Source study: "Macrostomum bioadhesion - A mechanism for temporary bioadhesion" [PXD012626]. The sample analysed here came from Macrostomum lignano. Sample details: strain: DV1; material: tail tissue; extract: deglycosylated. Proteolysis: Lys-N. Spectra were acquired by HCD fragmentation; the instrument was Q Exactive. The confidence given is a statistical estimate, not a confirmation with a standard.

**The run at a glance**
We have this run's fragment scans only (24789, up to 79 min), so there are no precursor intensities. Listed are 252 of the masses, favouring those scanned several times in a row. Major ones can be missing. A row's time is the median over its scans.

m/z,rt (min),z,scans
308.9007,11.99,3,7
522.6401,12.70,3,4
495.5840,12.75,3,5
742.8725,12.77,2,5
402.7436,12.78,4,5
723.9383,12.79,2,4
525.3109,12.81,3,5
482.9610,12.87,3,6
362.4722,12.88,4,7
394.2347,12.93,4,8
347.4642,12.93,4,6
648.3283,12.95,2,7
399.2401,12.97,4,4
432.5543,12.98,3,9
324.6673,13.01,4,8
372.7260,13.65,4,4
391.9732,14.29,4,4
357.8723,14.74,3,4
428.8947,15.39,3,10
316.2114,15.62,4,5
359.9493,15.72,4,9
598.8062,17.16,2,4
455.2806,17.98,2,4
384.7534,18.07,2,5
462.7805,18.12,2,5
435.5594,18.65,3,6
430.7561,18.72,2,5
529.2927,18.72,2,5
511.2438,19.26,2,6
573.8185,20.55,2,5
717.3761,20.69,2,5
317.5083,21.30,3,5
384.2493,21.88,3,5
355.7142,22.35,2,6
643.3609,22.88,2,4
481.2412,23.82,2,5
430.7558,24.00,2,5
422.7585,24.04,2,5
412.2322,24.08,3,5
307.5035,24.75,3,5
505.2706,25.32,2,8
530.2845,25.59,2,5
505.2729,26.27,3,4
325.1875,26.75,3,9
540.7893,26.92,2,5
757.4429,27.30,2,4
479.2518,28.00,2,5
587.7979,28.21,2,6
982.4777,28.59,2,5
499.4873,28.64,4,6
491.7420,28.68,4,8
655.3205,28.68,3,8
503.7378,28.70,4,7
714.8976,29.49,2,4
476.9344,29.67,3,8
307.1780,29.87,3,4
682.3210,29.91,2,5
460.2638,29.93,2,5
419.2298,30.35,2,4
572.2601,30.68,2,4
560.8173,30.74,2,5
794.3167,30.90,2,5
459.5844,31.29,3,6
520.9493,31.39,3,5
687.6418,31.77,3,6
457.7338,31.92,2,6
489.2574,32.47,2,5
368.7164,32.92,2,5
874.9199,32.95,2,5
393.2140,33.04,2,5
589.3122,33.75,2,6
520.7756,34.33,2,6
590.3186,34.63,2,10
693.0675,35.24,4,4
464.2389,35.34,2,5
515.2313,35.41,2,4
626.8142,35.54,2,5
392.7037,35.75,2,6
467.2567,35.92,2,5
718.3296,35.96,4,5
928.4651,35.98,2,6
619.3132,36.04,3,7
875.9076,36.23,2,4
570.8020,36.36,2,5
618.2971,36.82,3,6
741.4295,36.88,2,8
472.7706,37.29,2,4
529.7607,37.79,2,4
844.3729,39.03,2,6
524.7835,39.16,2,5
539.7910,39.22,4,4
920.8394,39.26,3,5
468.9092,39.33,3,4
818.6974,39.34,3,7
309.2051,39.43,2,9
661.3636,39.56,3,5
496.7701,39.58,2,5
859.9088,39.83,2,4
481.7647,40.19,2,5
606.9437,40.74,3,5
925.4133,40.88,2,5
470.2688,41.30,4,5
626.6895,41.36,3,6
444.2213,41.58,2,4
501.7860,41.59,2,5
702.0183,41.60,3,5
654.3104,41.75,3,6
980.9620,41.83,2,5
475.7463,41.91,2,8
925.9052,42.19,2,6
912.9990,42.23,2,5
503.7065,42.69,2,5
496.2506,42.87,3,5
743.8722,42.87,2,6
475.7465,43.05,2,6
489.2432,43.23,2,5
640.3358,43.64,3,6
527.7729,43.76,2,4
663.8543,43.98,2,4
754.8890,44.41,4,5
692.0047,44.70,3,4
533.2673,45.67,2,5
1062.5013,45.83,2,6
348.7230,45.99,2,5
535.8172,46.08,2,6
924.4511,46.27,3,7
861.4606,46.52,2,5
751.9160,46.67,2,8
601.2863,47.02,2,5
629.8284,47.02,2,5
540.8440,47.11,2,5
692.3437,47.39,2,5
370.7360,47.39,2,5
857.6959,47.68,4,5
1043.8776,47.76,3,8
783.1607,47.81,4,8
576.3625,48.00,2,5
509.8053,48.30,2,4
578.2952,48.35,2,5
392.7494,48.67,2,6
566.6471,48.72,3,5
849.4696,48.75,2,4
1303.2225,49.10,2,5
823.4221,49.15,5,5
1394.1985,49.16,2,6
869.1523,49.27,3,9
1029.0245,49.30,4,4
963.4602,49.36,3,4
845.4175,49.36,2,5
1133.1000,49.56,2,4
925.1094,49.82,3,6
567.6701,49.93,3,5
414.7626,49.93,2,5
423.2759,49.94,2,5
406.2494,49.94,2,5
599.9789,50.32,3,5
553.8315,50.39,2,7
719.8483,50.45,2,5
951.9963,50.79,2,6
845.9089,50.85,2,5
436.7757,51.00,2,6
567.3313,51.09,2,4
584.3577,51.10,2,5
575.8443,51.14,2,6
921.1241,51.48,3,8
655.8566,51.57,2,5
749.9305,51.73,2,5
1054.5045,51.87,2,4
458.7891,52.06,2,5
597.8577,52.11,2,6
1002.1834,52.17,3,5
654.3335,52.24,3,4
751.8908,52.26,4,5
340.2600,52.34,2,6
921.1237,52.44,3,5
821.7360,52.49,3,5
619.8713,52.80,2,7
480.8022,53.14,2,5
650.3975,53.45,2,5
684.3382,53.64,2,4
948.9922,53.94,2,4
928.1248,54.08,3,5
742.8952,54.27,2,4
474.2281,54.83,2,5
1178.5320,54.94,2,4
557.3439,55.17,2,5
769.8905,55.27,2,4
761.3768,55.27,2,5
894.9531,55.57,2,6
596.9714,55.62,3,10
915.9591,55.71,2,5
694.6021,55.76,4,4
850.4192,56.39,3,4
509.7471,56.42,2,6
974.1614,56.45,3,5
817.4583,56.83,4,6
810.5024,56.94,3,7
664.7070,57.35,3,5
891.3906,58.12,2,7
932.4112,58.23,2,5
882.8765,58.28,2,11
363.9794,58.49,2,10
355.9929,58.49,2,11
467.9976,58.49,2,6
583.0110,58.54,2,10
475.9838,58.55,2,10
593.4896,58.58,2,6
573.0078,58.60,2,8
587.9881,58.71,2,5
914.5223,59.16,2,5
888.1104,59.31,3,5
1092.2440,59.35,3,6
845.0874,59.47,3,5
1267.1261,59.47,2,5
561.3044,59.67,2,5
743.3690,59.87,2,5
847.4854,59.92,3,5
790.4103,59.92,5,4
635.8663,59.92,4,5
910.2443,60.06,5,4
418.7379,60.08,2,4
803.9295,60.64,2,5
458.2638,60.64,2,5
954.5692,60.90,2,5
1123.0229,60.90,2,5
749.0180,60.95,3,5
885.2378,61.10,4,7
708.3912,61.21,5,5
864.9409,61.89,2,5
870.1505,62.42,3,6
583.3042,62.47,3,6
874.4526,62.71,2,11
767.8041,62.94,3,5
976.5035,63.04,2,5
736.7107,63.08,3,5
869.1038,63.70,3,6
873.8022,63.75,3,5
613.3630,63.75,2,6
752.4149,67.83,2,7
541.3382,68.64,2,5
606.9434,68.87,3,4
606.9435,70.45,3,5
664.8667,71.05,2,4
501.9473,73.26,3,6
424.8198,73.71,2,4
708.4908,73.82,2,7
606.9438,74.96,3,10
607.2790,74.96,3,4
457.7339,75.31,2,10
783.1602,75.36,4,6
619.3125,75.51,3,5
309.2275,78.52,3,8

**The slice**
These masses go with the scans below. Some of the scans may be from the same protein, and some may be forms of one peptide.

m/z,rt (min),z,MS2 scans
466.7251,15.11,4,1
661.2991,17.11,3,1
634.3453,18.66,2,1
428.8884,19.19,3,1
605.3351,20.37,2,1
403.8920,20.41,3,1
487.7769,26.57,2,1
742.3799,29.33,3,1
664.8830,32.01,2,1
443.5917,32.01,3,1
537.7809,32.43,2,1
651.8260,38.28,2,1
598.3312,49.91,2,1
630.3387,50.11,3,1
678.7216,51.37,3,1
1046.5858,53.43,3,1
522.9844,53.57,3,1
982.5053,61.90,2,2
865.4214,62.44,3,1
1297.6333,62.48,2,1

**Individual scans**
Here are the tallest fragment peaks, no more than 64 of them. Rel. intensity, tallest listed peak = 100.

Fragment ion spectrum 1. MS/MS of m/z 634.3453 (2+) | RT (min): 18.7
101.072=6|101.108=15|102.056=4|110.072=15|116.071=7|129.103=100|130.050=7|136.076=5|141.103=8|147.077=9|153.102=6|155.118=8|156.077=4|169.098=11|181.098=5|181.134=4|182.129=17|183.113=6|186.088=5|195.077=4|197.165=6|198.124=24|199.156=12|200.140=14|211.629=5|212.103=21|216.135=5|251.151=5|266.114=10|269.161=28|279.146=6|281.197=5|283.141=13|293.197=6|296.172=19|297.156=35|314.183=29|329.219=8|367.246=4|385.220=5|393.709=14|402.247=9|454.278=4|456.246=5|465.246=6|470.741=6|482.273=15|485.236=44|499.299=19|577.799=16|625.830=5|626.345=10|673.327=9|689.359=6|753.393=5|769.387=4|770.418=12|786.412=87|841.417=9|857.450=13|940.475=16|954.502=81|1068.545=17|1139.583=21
Identified fragments: {"402.247": "y3 +RNI", "689.359": "y6 +SAE", "786.412": "y7 +P", "393.709": "y7++", "857.450": "y8 +A", "954.502": "y9 +P", "1068.545": "y10 +N", "1139.583": "y11 +A", "200.140": "b2 +KA", "314.183": "b3 +N", "482.273": "b5 +PA", "385.220": "y3-NH3", "769.387": "y7-NH3", "182.129": "b2-H2O", "183.113": "b2-NH3", "296.172": "b3-H2O", "297.156": "b3-NH3", "465.246": "b5-NH3", "101.108": "a1", "454.278": "a5", "625.830": "p-NH3++", "141.103": "internal PA-CO", "169.098": "internal PA", "186.088": "internal AN", "212.103": "internal NP", "283.141": "internal ANP", "102.056": "imm(E)"}
Top hit: KANPAPSAERNI
P(correct): 0.99
Close rivals: none found

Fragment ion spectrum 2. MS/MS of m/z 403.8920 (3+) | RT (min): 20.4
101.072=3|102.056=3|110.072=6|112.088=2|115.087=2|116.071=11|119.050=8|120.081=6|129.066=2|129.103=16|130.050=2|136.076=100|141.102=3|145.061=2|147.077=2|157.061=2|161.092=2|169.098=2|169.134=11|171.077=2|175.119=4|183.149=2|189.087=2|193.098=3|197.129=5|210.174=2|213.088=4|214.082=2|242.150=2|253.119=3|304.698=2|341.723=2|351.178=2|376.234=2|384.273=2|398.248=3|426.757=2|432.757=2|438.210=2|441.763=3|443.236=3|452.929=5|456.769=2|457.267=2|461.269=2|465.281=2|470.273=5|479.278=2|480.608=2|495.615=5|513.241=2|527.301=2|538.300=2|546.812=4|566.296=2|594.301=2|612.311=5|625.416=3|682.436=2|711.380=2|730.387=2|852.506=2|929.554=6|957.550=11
Identified fragments: {"253.119": "y2 +YA", "384.273": "b3 +KVR", "625.416": "b5 +IQ", "957.550": "b9", "479.278": "b9++", "304.698": "b5-NH3++", "398.248": "b7-H2O++", "441.763": "b8-H2O++", "470.273": "b9-H2O++", "929.554": "a9", "145.061": "internal SG", "161.092": "internal TS-CO", "171.077": "internal TS-H2O", "189.087": "internal TS", "242.150": "internal IQ", "101.072": "imm(Q)", "112.088": "imm(R-NH3)", "136.076": "imm(Y)"}
Top hit: KVRIQTSSGYA
P(correct): 0.90
Close rivals: none found

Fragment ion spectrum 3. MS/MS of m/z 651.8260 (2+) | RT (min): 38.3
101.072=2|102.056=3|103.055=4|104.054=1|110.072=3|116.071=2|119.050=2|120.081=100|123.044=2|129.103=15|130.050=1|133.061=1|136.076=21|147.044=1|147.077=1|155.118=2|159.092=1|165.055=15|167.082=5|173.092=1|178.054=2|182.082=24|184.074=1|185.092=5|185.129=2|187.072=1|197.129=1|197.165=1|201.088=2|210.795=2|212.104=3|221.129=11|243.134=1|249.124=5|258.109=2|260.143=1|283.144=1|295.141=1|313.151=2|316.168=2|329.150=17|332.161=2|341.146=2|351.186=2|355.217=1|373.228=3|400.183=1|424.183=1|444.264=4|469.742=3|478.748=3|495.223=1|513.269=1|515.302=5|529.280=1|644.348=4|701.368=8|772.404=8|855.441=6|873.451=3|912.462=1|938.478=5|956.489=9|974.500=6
Identified fragments: {"182.082": "y1 +Y", "329.150": "y2 +F", "260.143": "b2 +KM", "373.228": "b3 +L", "444.264": "b4 +A", "515.302": "b5 +A", "644.348": "b6 +E", "701.368": "b7 +G", "351.186": "b7++", "772.404": "b8 +A", "873.451": "b9 +T", "974.500": "b10 +T", "355.217": "b3-H2O", "855.441": "b9-H2O", "956.489": "b10-H2O", "478.748": "b10-H2O++", "173.092": "internal AT", "185.129": "internal LA", "187.072": "internal EG", "201.088": "internal AE", "221.129": "internal TF-CO", "249.124": "internal TF", "258.109": "internal AEG", "316.168": "internal MLA", "102.056": "imm(E)", "104.054": "imm(M)", "120.081": "imm(F)", "136.076": "imm(Y)"}
Top hit: KMLAAEGATTFY
P(correct): 0.99
Close rivals: none found

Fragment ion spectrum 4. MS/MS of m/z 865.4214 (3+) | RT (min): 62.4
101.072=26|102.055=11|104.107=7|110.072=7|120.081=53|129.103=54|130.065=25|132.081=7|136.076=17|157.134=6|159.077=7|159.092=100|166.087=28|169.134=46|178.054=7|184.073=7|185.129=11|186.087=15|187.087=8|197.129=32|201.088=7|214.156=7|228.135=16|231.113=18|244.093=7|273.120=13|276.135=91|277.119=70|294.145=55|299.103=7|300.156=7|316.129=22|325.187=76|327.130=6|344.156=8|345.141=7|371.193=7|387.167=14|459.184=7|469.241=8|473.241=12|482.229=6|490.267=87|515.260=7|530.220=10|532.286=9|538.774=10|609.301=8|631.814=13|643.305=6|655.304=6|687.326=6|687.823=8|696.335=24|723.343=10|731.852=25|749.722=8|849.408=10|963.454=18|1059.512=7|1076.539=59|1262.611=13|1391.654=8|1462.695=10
Identified fragments: {"166.087": "y1 +F", "294.145": "y2 +Q", "490.267": "y4 +PV", "532.286": "b5", "849.408": "b8 +STE", "963.454": "b9 +N", "482.229": "b9++", "1076.539": "b10 +L", "538.774": "b10++", "1262.611": "b11 +W", "631.814": "b11++", "1391.654": "b12 +E", "696.335": "b12++", "1462.695": "b13 +A", "731.852": "b13++", "276.135": "y2-H2O", "277.119": "y2-NH3", "473.241": "y4-NH3", "515.260": "b5-NH3", "1059.512": "b10-NH3", "687.326": "b12-H2O++", "687.823": "b12-NH3++", "723.343": "b13-NH3++", "157.134": "internal AL-CO", "159.077": "internal AS", "169.134": "internal PV-CO", "185.129": "internal AL", "186.087": "internal AN", "197.129": "internal PV", "201.088": "internal EA", "228.135": "internal NL", "244.093": "internal EN", "273.120": "internal NAS", "300.156": "internal LAD", "316.129": "internal WE", "325.187": "internal QPV", "327.130": "internal TEN-H2O", "344.156": "internal ANAS", "345.141": "internal TEN", "371.193": "internal ALAD", "387.167": "internal WEA", "101.072": "imm(Q)", "102.055": "imm(E)", "120.081": "imm(F)", "159.092": "imm(W)"}
Top hit: KFANASTENLWEALADASGQPVQF
P(correct): 0.90
Close rivals: none found

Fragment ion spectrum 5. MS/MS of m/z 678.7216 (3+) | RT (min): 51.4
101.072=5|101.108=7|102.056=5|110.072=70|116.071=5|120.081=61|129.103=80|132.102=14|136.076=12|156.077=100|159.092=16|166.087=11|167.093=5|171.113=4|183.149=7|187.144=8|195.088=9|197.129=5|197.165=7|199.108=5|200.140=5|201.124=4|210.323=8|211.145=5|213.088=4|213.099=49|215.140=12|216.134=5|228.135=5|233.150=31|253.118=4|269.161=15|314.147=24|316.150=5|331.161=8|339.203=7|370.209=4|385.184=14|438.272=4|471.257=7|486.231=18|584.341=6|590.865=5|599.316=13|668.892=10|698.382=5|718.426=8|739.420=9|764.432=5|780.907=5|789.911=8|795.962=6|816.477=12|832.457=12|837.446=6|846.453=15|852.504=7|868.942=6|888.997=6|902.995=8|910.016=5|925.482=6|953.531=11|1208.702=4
Identified fragments: {"156.077": "y1 +H", "213.099": "y2 +G", "314.147": "y3 +T", "385.184": "y4 +A", "486.231": "y5 +T", "599.316": "y6 +L", "698.382": "y7 +V", "739.420": "y13++", "795.962": "y14++ +L", "852.504": "y15++ +L", "910.016": "y16++ +D", "953.531": "y17++ +S", "216.134": "b2 +KS", "331.161": "b3 +D", "166.087": "b3++", "668.892": "b11++", "718.426": "b12++ +V", "195.088": "y2-H2O", "199.108": "b2-NH3", "101.108": "a1", "183.149": "internal PI-CO", "187.144": "internal LT-CO", "197.129": "internal VP", "200.140": "internal QV-CO", "211.145": "internal PI", "215.140": "internal LT", "228.135": "internal QV", "316.150": "internal SDL", "339.203": "internal PIQ", "438.272": "internal VPIQ", "101.072": "imm(Q)", "110.072": "imm(H)", "159.092": "imm(W)"}
Top hit: KSDLLWRVPIQVLTATGH
P(correct): 0.99
Close rivals: none found

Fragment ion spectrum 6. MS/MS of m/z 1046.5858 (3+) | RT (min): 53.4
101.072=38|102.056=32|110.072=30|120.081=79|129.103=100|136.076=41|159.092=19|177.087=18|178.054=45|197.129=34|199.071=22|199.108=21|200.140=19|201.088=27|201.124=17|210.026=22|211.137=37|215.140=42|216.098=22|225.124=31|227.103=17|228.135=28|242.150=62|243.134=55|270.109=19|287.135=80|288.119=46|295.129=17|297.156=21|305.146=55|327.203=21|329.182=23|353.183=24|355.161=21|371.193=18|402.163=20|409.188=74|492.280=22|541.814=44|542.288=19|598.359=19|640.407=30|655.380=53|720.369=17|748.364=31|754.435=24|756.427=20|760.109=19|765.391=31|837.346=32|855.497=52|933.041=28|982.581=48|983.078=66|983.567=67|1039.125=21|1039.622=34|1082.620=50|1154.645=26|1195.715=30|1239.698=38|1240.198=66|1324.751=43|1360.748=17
Identified fragments: {"177.087": "y2 +SA", "305.146": "y3 +Q", "542.288": "b5", "655.380": "b6 +I", "756.427": "b7 +T", "855.497": "b8 +V", "983.567": "b9 +Q", "492.280": "b9++", "1082.620": "b10 +V", "541.814": "b10++", "1195.715": "b11 +I", "598.359": "b11++", "1324.751": "b12 +E", "933.041": "b17++", "982.581": "b18++ +V", "1039.125": "b19++ +L", "1239.698": "b23++", "1360.748": "b25++ +IE", "287.135": "y3-H2O", "288.119": "y3-NH3", "297.156": "b3-H2O", "327.203": "internal VQV", "329.182": "internal TVQ", "353.183": "internal EIQ-H2O", "371.193": "internal EIQ", "402.163": "internal NSAE", "640.407": "internal PTKTLV", "101.072": "imm(Q)", "102.056": "imm(E)", "983.078": "b18++ isotope", "1039.622": "b19++ isotope", "1240.198": "b23++ isotope"}
Top hit: KGEQVITVQVIEPTKTLVLNSAEIEIQSA
P(correct): 0.99
Close rivals: none found

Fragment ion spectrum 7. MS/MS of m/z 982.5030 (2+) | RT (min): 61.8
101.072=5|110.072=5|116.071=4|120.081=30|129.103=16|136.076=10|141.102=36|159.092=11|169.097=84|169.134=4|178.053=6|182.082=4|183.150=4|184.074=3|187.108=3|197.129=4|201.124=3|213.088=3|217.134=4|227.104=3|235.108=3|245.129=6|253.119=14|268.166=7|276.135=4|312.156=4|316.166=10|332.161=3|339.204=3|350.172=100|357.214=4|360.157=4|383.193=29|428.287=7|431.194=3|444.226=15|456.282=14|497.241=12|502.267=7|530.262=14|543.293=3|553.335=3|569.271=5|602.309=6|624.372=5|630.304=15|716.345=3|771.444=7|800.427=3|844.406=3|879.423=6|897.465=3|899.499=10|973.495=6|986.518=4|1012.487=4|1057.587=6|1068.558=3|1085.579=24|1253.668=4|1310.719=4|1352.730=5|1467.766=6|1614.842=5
Identified fragments: {"182.082": "y1 +Y", "253.119": "y2 +A", "350.172": "y3 +P", "497.241": "y4 +F", "879.423": "y8", "357.214": "b3 +KLD", "456.282": "b4 +V", "553.335": "b5 +P", "624.372": "b6 +A", "771.444": "b7 +F", "899.499": "b8 +Q", "1085.579": "b9 +W", "543.293": "b9++", "1253.668": "b11 +PA", "1352.730": "b12 +V", "1467.766": "b13 +D", "1614.842": "b14 +F", "235.108": "y2-H2O", "332.161": "y3-H2O", "339.204": "b3-H2O", "1068.558": "b9-NH3", "428.287": "a4", "1057.587": "a9", "973.495": "p-H2O++", "141.102": "internal PA-CO", "169.097": "internal PA", "169.134": "internal VP-CO", "197.129": "internal VP", "217.134": "internal FP-CO", "245.129": "internal FP", "268.166": "internal VPA", "276.135": "internal FQ", "312.156": "internal DVP", "316.166": "internal PAF", "360.157": "internal DFP", "383.193": "internal DVPA", "431.194": "internal DFPA", "444.226": "internal PAFQ", "530.262": "internal PAVDF", "630.304": "internal PAFQW", "101.072": "imm(Q)", "120.081": "imm(F)", "136.076": "imm(Y)", "159.092": "imm(W)"}
Top hit: KLDVPAFQWPAVDFPAY
P(correct): 0.99
Close rivals: none found

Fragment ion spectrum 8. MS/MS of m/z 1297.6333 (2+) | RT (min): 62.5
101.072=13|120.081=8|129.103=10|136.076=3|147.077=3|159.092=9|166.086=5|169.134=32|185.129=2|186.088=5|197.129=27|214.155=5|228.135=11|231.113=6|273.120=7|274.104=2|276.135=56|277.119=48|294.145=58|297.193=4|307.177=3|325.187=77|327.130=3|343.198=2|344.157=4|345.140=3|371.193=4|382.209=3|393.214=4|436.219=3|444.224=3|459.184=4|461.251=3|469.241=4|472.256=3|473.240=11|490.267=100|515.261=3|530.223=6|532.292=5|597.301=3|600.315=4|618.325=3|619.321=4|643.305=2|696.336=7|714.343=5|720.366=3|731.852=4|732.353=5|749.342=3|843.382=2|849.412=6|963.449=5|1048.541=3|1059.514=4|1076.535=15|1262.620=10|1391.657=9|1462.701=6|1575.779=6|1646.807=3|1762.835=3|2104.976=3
The same neutral mass as scan 4, at another charge and at about the same time. Shared peaks include that scan's b11, b12, b12++, b13, b13++, y1, y2 and y4.
Identified fragments: {"166.086": "y1 +F", "294.145": "y2 +Q", "393.214": "y3 +V", "490.267": "y4 +P", "618.325": "y5 +Q", "461.251": "b4", "532.292": "b5 +A", "619.321": "b6 +S", "720.366": "b7 +T", "849.412": "b8 +E", "963.449": "b9 +N", "1076.535": "b10 +L", "1262.620": "b11 +W", "1391.657": "b12 +E", "696.336": "b12++", "1462.701": "b13 +A", "731.852": "b13++", "1575.779": "b14 +L", "1646.807": "b15 +A", "2104.976": "b20", "276.135": "y2-H2O", "277.119": "y2-NH3", "472.256": "y4-H2O", "473.240": "y4-NH3", "444.224": "b4-NH3", "515.261": "b5-NH3", "1059.514": "b10-NH3", "1048.541": "a10", "169.134": "internal PV-CO", "185.129": "internal AL", "186.088": "internal AN", "197.129": "internal PV", "228.135": "internal NL", "273.120": "internal NAS", "274.104": "internal DAS", "325.187": "internal QPV", "327.130": "internal TEN-H2O", "344.157": "internal ANAS", "345.140": "internal TEN", "371.193": "internal ALAD", "382.209": "internal GQPV", "101.072": "imm(Q)", "120.081": "imm(F)", "159.092": "imm(W)", "732.353": "b13++ isotope"}
Top hit: KFANASTENLWEALADASGQPVQF
P(correct): 0.99
Close rivals: none found

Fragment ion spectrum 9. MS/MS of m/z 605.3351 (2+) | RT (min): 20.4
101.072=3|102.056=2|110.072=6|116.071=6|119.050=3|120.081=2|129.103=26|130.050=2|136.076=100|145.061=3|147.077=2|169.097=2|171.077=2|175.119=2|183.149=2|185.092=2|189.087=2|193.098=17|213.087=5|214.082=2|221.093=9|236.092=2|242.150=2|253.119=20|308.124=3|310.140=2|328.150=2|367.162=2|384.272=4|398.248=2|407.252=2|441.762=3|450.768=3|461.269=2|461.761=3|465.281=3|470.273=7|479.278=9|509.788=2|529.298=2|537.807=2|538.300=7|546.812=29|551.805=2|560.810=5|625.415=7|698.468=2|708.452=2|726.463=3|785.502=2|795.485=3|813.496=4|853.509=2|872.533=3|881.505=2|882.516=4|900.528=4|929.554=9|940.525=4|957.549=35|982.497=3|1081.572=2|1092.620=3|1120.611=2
Same neutral mass as scan 2, at another charge and at about the same time. Recurring here: scan 2's b3, b5, b9, b9++ and y2.
Identified fragments: {"253.119": "y2 +YA", "310.140": "y3 +G", "982.497": "y9", "1081.572": "y10 +V", "384.272": "b3 +KVR", "625.415": "b5 +IQ", "726.463": "b6 +T", "813.496": "b7 +S", "407.252": "b7++", "900.528": "b8 +S", "450.768": "b8++", "957.549": "b9 +G", "479.278": "b9++", "1120.611": "b10 +Y", "560.810": "b10++", "708.452": "b6-H2O", "795.485": "b7-H2O", "398.248": "b7-H2O++", "882.516": "b8-H2O", "441.762": "b8-H2O++", "940.525": "b9-NH3", "470.273": "b9-H2O++", "551.805": "b10-H2O++", "698.468": "a6", "785.502": "a7", "872.533": "a8", "929.554": "a9", "1092.620": "a10", "145.061": "internal SG", "171.077": "internal TS-H2O", "189.087": "internal TS", "193.098": "internal GY-CO", "221.093": "internal GY", "242.150": "internal IQ", "308.124": "internal SGY", "101.072": "imm(Q)", "136.076": "imm(Y)"}
Top hit: KVRIQTSSGYA
P(correct): 0.99
Close rivals: none found

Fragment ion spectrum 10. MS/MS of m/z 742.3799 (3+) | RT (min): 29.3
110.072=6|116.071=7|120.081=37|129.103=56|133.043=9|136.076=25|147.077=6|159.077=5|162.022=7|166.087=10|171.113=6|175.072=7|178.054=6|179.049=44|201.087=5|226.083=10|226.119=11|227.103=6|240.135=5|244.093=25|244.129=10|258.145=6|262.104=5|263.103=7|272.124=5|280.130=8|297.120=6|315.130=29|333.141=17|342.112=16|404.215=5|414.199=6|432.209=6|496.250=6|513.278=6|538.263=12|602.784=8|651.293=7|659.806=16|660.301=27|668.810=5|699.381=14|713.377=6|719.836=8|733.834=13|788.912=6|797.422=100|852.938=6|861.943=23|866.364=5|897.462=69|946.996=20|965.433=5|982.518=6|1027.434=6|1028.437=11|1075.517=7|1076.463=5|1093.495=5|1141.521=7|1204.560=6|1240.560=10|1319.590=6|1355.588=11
Identified fragments: {"513.278": "y5", "699.381": "y7 +SV", "713.377": "y14++", "797.422": "y16++ +PA", "861.943": "y17++ +E", "897.462": "y18++ +A", "946.996": "y19++ +V", "982.518": "y20++ +A", "175.072": "b2 +SS", "262.104": "b3 +S", "333.141": "b4 +A", "432.209": "b5 +V", "496.250": "y5-NH3", "788.912": "y16-NH3++", "852.938": "y17-H2O++", "244.093": "b3-H2O", "315.130": "b4-H2O", "414.199": "b5-H2O", "147.077": "a2", "404.215": "a5", "159.077": "internal SA", "171.113": "internal AV", "201.087": "internal AE", "226.119": "internal PAG", "227.103": "internal EP", "240.135": "internal SAV-H2O", "258.145": "internal SAV"}
Top hit: SSSAVAEPAGPSIRTDSVPGPRS
P(correct): 0.90
Close rivals: none found

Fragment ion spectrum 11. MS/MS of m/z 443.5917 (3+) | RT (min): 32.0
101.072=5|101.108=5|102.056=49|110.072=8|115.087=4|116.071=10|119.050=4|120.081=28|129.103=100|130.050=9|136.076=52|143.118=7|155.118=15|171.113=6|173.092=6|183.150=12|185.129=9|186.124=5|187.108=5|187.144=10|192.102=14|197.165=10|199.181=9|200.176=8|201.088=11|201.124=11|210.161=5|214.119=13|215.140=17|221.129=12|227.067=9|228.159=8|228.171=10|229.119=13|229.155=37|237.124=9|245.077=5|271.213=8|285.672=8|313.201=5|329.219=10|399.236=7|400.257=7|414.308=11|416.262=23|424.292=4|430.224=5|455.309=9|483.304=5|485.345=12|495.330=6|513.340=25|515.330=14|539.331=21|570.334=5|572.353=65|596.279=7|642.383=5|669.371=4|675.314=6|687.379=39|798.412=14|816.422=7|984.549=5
Identified fragments: {"416.262": "y4", "515.330": "y5 +V", "572.353": "y6 +G", "687.379": "y7 +D", "816.422": "y8 +E", "228.171": "b2 +KV", "329.219": "b3 +T", "513.340": "b5 +LA", "642.383": "b6 +E", "185.129": "y2-H2O", "399.236": "y4-NH3", "669.371": "y7-H2O", "798.412": "y8-H2O", "210.161": "b2-H2O", "424.292": "b4-H2O", "495.330": "b5-H2O", "101.108": "a1", "200.176": "a2", "485.345": "a5", "313.201": "internal GVR", "102.056": "imm(E)"}
Top hit: KVTLAEDGVRGLA
P(correct): 0.99
Close rivals: none found

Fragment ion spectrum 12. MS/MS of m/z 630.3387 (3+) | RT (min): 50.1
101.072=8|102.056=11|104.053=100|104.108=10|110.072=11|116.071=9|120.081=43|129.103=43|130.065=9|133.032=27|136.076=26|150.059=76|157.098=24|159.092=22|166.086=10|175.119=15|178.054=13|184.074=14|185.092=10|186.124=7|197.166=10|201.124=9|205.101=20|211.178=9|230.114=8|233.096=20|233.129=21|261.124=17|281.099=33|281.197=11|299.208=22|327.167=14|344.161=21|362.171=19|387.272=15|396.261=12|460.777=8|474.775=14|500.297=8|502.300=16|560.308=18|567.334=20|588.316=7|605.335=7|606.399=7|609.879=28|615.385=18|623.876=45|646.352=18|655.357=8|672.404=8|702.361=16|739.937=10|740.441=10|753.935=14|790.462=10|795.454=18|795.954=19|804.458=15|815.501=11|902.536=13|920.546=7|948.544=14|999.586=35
Identified fragments: {"150.059": "y1 +M", "281.099": "y2 +M", "186.124": "b2 +KG", "299.208": "b3 +L", "396.261": "b4 +P", "606.399": "b6 +PL", "567.334": "b10++", "623.876": "b11++ +I", "672.404": "b12++ +P", "753.935": "b13++ +Y", "804.458": "b14++ +T", "281.197": "b3-H2O", "795.454": "b14-H2O++", "344.161": "internal PYT-H2O", "362.171": "internal PYT", "101.072": "imm(Q)", "104.053": "imm(M)", "136.076": "imm(Y)", "159.092": "imm(W)", "795.954": "b14-H2O++ isotope"}
Top hit: KGLPPLWGRQIPYTMM isolated at M+1
P(correct): 0.99
Close rivals: none found

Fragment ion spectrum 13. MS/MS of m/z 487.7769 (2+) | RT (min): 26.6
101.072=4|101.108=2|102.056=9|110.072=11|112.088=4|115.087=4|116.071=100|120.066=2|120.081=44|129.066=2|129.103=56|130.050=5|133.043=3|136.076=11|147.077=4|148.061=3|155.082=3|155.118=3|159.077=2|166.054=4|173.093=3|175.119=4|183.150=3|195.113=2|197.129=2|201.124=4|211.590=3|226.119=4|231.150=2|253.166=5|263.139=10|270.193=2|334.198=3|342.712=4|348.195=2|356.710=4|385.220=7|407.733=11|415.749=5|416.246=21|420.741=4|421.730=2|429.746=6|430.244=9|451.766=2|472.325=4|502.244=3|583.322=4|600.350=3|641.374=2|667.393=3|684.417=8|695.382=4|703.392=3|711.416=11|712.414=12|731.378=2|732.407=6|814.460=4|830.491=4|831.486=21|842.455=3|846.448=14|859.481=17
Identified fragments: {"116.071": "y1 +P", "263.139": "y2 +F", "732.407": "y6", "846.448": "y7 +N", "641.374": "b5", "712.414": "b6 +A", "356.710": "b6++", "859.481": "b7 +F", "430.244": "b7++", "226.119": "b2-NH3", "695.382": "b6-NH3", "348.195": "b6-NH3++", "842.455": "b7-NH3", "421.730": "b7-NH3++", "101.108": "a1", "684.417": "a6", "831.486": "a7", "270.193": "internal LR", "102.056": "imm(E)", "112.088": "imm(R-NH3)", "120.081": "imm(F)"}
Top hit: KNLREAFP
P(correct): 0.99
Close rivals: none found

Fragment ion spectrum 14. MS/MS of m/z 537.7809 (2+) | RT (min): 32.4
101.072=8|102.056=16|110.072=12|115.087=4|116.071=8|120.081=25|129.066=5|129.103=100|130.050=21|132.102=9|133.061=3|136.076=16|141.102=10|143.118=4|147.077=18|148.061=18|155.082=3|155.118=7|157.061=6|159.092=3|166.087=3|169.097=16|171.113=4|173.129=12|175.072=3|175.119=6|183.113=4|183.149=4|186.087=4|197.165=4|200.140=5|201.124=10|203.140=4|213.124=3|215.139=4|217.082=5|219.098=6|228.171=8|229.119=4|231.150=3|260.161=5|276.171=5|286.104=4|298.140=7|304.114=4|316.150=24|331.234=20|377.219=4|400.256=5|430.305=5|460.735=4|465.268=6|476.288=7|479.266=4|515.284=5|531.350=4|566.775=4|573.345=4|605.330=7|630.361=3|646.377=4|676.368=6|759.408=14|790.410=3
Identified fragments: {"148.061": "y1 +E", "219.098": "y2 +A", "316.150": "y3 +P", "573.345": "b5", "630.361": "b6 +G", "759.408": "b7 +E", "130.050": "y1-H2O", "298.140": "y3-H2O", "102.056": "imm(E)"}
Top hit: KSMLLGEPAE
P(correct): 0.99
Close rivals: none found

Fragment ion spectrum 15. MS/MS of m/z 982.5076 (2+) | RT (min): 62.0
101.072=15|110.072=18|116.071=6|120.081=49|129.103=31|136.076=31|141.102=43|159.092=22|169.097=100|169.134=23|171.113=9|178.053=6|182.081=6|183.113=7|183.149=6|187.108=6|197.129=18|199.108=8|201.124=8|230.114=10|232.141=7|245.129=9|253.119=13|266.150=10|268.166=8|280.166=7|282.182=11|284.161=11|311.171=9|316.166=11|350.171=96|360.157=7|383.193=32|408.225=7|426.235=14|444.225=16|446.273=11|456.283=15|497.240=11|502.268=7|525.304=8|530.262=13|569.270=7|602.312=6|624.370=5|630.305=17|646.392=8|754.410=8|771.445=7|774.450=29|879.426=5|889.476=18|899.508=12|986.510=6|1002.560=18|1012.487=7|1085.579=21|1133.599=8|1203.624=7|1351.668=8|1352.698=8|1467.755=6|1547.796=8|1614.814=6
The same precursor as scan 7 and at about the same time. Shared peaks include scan 7's b8, b9, b13, y1, y2, y3, y4 and y8.
Identified fragments: {"182.081": "y1 +Y", "253.119": "y2 +A", "350.171": "y3 +P", "497.240": "y4 +F", "879.426": "y8", "456.283": "b4", "624.370": "b6 +PA", "771.445": "b7 +F", "899.508": "b8 +Q", "1085.579": "b9 +W", "1467.755": "b13", "754.410": "b7-NH3", "268.166": "internal VPA", "316.166": "internal PAF", "360.157": "internal DFP", "383.193": "internal DVPA", "444.225": "internal PAFQ", "530.262": "internal PAVDF", "630.305": "internal PAFQW", "101.072": "imm(Q)", "120.081": "imm(F)", "136.076": "imm(Y)", "159.092": "imm(W)"}
Top hit: KLDVPAFQWPAVDFPAY
P(correct): 0.99
Close rivals: none found

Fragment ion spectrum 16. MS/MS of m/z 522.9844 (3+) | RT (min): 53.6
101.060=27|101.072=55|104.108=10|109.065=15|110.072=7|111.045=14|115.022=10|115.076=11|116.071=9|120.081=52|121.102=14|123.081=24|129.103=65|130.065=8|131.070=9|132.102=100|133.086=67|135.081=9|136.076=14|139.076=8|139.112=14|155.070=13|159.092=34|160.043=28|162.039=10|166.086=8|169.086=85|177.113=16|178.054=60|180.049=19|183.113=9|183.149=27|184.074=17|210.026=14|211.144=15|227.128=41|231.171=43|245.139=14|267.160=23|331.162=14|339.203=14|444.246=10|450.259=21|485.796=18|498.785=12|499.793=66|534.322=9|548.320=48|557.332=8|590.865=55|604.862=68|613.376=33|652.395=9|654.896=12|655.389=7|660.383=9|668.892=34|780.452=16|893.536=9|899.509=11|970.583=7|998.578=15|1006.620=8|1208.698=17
Against scan 5, the neutral mass is about 467.21 Da lighter. Recurring here: scan 5's b3, b3++ and b11++. Shifted by that mass: scan 5's y6 to 132.102 (y1 here), y7 to 231.171 (y2 here).
Identified fragments: {"132.102": "y1 +L", "231.171": "y2 +V", "331.162": "b3 +KSD", "166.086": "b3++", "444.246": "b4 +L", "557.332": "b5 +L", "899.509": "b7 +WR", "450.259": "b7++", "998.578": "b8 +V", "499.793": "b8++", "548.320": "b9++ +P", "604.862": "b10++ +I", "668.892": "b11++ +Q", "660.383": "b11-NH3++", "970.583": "a8", "339.203": "internal PIQ", "101.072": "imm(Q)", "159.092": "imm(W)"}
Top hit: KSDLLWRVPIQVL
P(correct): 0.99
Close rivals: none found

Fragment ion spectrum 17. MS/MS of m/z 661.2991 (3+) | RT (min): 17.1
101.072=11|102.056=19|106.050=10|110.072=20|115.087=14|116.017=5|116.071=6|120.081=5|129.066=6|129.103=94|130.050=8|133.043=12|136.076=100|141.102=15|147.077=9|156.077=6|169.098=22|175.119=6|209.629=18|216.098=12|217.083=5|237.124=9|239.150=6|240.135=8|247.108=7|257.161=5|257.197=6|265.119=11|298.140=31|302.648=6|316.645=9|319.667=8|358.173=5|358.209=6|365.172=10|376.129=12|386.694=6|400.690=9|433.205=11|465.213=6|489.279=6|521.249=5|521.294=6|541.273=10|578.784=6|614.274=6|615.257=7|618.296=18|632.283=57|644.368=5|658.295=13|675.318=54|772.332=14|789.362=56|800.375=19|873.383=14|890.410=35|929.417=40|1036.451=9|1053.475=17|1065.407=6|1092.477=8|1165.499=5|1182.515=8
Identified fragments: {"106.050": "y1 +S", "618.296": "y6", "675.318": "y7 +G", "789.362": "y8 +N", "890.410": "y9 +T", "1053.475": "y10 +Y", "1182.515": "y11 +E", "257.161": "b2 +KQ", "358.209": "b3 +T", "632.283": "b6 +GGC[Carbamidomethyl]", "316.645": "b6++", "365.172": "b7++ +P", "800.375": "b8 +A", "400.690": "b8++", "929.417": "b9 +E", "465.213": "b9++", "1092.477": "b10 +Y", "216.098": "y2-H2O", "217.083": "y2-NH3", "658.295": "y7-NH3", "772.332": "y8-NH3", "873.383": "y9-NH3", "1036.451": "y10-NH3", "1165.499": "y11-NH3", "239.150": "b2-H2O", "240.135": "b2-NH3", "614.274": "b6-H2O", "615.257": "b6-NH3", "141.102": "internal PA-CO", "169.098": "internal PA", "237.124": "internal YT-CO", "247.108": "internal YT-H2O", "265.119": "internal YT", "298.140": "internal PAE", "376.129": "internal TGGC[Carbamidomethyl]", "101.072": "imm(Q)", "102.056": "imm(E)", "133.043": "imm(C(cam))", "136.076": "imm(Y)"}
Top hit: KQTGGC[Carbamidomethyl]PAEYTNGGNRGQS
P(correct): 0.99
Close rivals: none found

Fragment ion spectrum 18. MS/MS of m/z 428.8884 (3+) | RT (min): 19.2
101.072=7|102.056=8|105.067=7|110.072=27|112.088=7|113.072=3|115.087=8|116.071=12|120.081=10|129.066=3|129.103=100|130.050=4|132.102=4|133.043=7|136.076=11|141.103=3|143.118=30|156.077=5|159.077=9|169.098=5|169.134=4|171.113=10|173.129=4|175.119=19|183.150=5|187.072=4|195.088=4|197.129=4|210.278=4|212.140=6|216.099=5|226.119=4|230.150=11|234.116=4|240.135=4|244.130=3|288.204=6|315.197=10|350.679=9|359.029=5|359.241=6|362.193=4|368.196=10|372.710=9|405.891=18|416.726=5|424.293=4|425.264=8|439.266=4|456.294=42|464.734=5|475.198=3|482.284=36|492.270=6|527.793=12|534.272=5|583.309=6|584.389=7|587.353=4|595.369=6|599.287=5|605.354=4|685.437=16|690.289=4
Identified fragments: {"132.102": "y1 +L", "288.204": "y2 +R", "425.264": "y3 +H", "482.284": "y4 +G", "595.369": "y5 +I", "244.130": "b2 +KD", "475.198": "b4 +AC[Carbamidomethyl]", "690.289": "b6 +TN", "226.119": "b2-H2O", "110.072": "imm(H)", "112.088": "imm(R-NH3)", "133.043": "imm(C(cam))"}
Top hit: KDAC[Carbamidomethyl]TNIGHRL
P(correct): 0.99
Close rivals: none found

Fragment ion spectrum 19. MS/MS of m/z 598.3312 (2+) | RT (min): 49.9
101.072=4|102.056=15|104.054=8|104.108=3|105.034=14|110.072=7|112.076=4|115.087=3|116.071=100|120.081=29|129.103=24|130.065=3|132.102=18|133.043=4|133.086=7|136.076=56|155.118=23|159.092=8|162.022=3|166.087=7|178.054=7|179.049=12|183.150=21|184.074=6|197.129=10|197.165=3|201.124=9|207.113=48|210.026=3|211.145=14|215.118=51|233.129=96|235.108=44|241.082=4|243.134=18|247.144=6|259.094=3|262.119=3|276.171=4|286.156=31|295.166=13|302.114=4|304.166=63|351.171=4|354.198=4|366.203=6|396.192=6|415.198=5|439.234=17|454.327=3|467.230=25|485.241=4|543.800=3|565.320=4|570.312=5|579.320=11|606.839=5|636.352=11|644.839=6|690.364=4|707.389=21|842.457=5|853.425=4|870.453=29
Identified fragments: {"116.071": "y1 +P", "276.171": "b2 +KF", "636.352": "b5 +FNV", "707.389": "b6 +A", "354.198": "b6++", "870.453": "b7 +Y", "211.145": "y2-H2O", "690.364": "b6-NH3", "853.425": "b7-NH3", "842.457": "a7", "120.081": "imm(F)", "136.076": "imm(Y)"}
Top hit: KFFNVAYPLP
P(correct): 0.99
Close rivals: none found

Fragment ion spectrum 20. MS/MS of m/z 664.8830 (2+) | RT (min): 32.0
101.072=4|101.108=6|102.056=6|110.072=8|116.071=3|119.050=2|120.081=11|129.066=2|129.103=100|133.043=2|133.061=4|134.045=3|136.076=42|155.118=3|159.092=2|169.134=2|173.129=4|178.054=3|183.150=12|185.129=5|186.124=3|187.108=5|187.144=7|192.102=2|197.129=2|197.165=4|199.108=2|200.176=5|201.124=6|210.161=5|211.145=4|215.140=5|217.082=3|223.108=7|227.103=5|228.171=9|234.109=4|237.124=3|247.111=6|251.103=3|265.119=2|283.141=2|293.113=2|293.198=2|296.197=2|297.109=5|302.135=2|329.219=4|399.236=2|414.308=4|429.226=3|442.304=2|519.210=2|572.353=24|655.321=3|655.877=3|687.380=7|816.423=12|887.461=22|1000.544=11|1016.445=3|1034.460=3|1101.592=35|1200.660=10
The same neutral mass as scan 11, at another charge and at about the same time. Shared peaks include scan 11's b2, b3, y6, y7 and y8.
Identified fragments: {"572.353": "y6", "687.380": "y7 +D", "816.423": "y8 +E", "887.461": "y9 +A", "1000.544": "y10 +L", "1101.592": "y11 +T", "1200.660": "y12 +V", "228.171": "b2 +KV", "329.219": "b3 +T", "442.304": "b4 +L", "185.129": "y2-H2O", "399.236": "y4-NH3", "210.161": "b2-H2O", "211.145": "b2-NH3", "101.108": "a1", "200.176": "a2", "414.308": "a4", "655.877": "p-H2O++", "102.056": "imm(E)"}
Top hit: KVTLAEDGVRGLA
P(correct): 0.99
Close rivals: none found

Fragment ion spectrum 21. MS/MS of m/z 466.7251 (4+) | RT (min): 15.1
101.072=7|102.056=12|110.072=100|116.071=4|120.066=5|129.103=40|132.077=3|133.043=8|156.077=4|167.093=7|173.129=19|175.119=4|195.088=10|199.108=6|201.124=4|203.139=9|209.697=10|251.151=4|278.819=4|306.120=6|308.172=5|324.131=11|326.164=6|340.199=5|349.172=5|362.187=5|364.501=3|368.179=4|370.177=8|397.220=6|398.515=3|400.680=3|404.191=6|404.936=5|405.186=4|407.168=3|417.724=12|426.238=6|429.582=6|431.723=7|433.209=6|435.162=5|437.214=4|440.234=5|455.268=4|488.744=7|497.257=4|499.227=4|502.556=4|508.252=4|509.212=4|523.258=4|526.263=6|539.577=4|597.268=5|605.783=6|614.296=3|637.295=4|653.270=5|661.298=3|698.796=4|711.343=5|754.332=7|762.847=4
Identified fragments: {"203.139": "y2 +LA", "340.199": "y3 +H", "397.220": "y4 +G", "526.263": "y5 +E", "711.343": "y7 +GQ", "440.234": "b7++", "497.257": "b8++ +N", "605.783": "b10++ +C[Carbamidomethyl]G", "404.191": "b10+++", "762.847": "b13++ +QEG", "508.252": "y5-H2O", "637.295": "y6-NH3", "199.108": "b2-NH3", "431.723": "b7-NH3++", "488.744": "b8-NH3++", "597.268": "b10-NH3++", "661.298": "b11-NH3++", "754.332": "b13-NH3++", "167.093": "internal GH-CO", "173.129": "internal SL-CO", "195.088": "internal GH", "201.124": "internal SL", "251.151": "internal HL", "306.120": "internal EGH-H2O", "308.172": "internal GHL", "324.131": "internal EGH", "437.214": "internal EGHL", "101.072": "imm(Q)", "102.056": "imm(E)", "110.072": "imm(H)", "133.043": "imm(C(cam))"}
Top hit: KSLPRC[Carbamidomethyl]HNC[Carbamidomethyl]GQEGHLA
P(correct): 0.99
Close rivals: none found

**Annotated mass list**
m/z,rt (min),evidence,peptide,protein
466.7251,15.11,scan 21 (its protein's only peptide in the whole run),KSLPRC[Carbamidomethyl]HNC[Carbamidomethyl]GQEGHLA,CCHC-type domain-containing protein (A0A267GFM7) (rests on one peptide)
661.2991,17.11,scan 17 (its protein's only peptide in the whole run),KQTGGC[Carbamidomethyl]PAEYTNGGNRGQS,Uncharacterized protein (A0A267GZT8) (rests on one peptide)
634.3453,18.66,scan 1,KANPAPSAERNI,Aminopeptidase (A0A1I8JMB8)
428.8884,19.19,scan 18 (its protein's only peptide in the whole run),KDAC[Carbamidomethyl]TNIGHRL,EIF-4F 25 kDa subunit (A0A1I8G7G5) (rests on one peptide)
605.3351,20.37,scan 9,KVRIQTSSGYA,"Phosphate carrier protein, mitochondrial (A0A1I8IM90)"
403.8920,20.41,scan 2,KVRIQTSSGYA,"Phosphate carrier protein, mitochondrial (A0A1I8IM90)"
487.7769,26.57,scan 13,KNLREAFP,"Phosphate carrier protein, mitochondrial (A0A1I8IM90)"
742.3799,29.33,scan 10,SSSAVAEPAGPSIRTDSVPGPRS,Uncharacterized protein (A0A267EVH3)
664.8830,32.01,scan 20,KVTLAEDGVRGLA,"Phosphate carrier protein, mitochondrial (A0A1I8IM90)"
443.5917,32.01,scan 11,KVTLAEDGVRGLA,"Phosphate carrier protein, mitochondrial (A0A1I8IM90)"
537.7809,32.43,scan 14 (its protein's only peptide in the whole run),KSMLLGEPAE,Uncharacterized protein (A0A267FXT4) (rests on one peptide)
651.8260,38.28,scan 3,KMLAAEGATTFY,"Phosphate carrier protein, mitochondrial (A0A1I8IM90)"
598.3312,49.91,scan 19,KFFNVAYPLP,Aminopeptidase (A0A1I8JMB8)
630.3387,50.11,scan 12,KGLPPLWGRQIPYTMM isolated at M+1,"Phosphate carrier protein, mitochondrial (A0A1I8IM90)"
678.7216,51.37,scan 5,KSDLLWRVPIQVLTATGH,Aminopeptidase (A0A1I8JMB8)
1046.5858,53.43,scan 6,KGEQVITVQVIEPTKTLVLNSAEIEIQSA,Aminopeptidase (A0A1I8JMB8)
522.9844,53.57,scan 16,KSDLLWRVPIQVL,Aminopeptidase (A0A1I8JMB8)
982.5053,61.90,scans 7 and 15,KLDVPAFQWPAVDFPAY,Uncharacterized protein (A0A267EVH3)
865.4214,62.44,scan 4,KFANASTENLWEALADASGQPVQF,Aminopeptidase (A0A1I8JMB8)
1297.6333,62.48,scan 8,KFANASTENLWEALADASGQPVQF,Aminopeptidase (A0A1I8JMB8)

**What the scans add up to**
- Scans 1, 4, 5, 6, 8, 16 and 19: 6 peptides of Aminopeptidase (A0A1I8JMB8). These scans cover residues 255-283, 464-473, 621-644, 688-705 and 1025-1036 of its 1066 residues.
- Scans 2, 3, 9, 11, 12, 13 and 20: 5 peptides of Phosphate carrier protein, mitochondrial (A0A1I8IM90). These scans cover residues 216-228 and 295-341 of its 1106 residues.
- Scans 7, 10 and 15: 2 peptides of Uncharacterized protein (BOX15_Mlig019532g2, A0A267EVH3). These scans cover residues 29-51 and 231-247 of its 496 residues.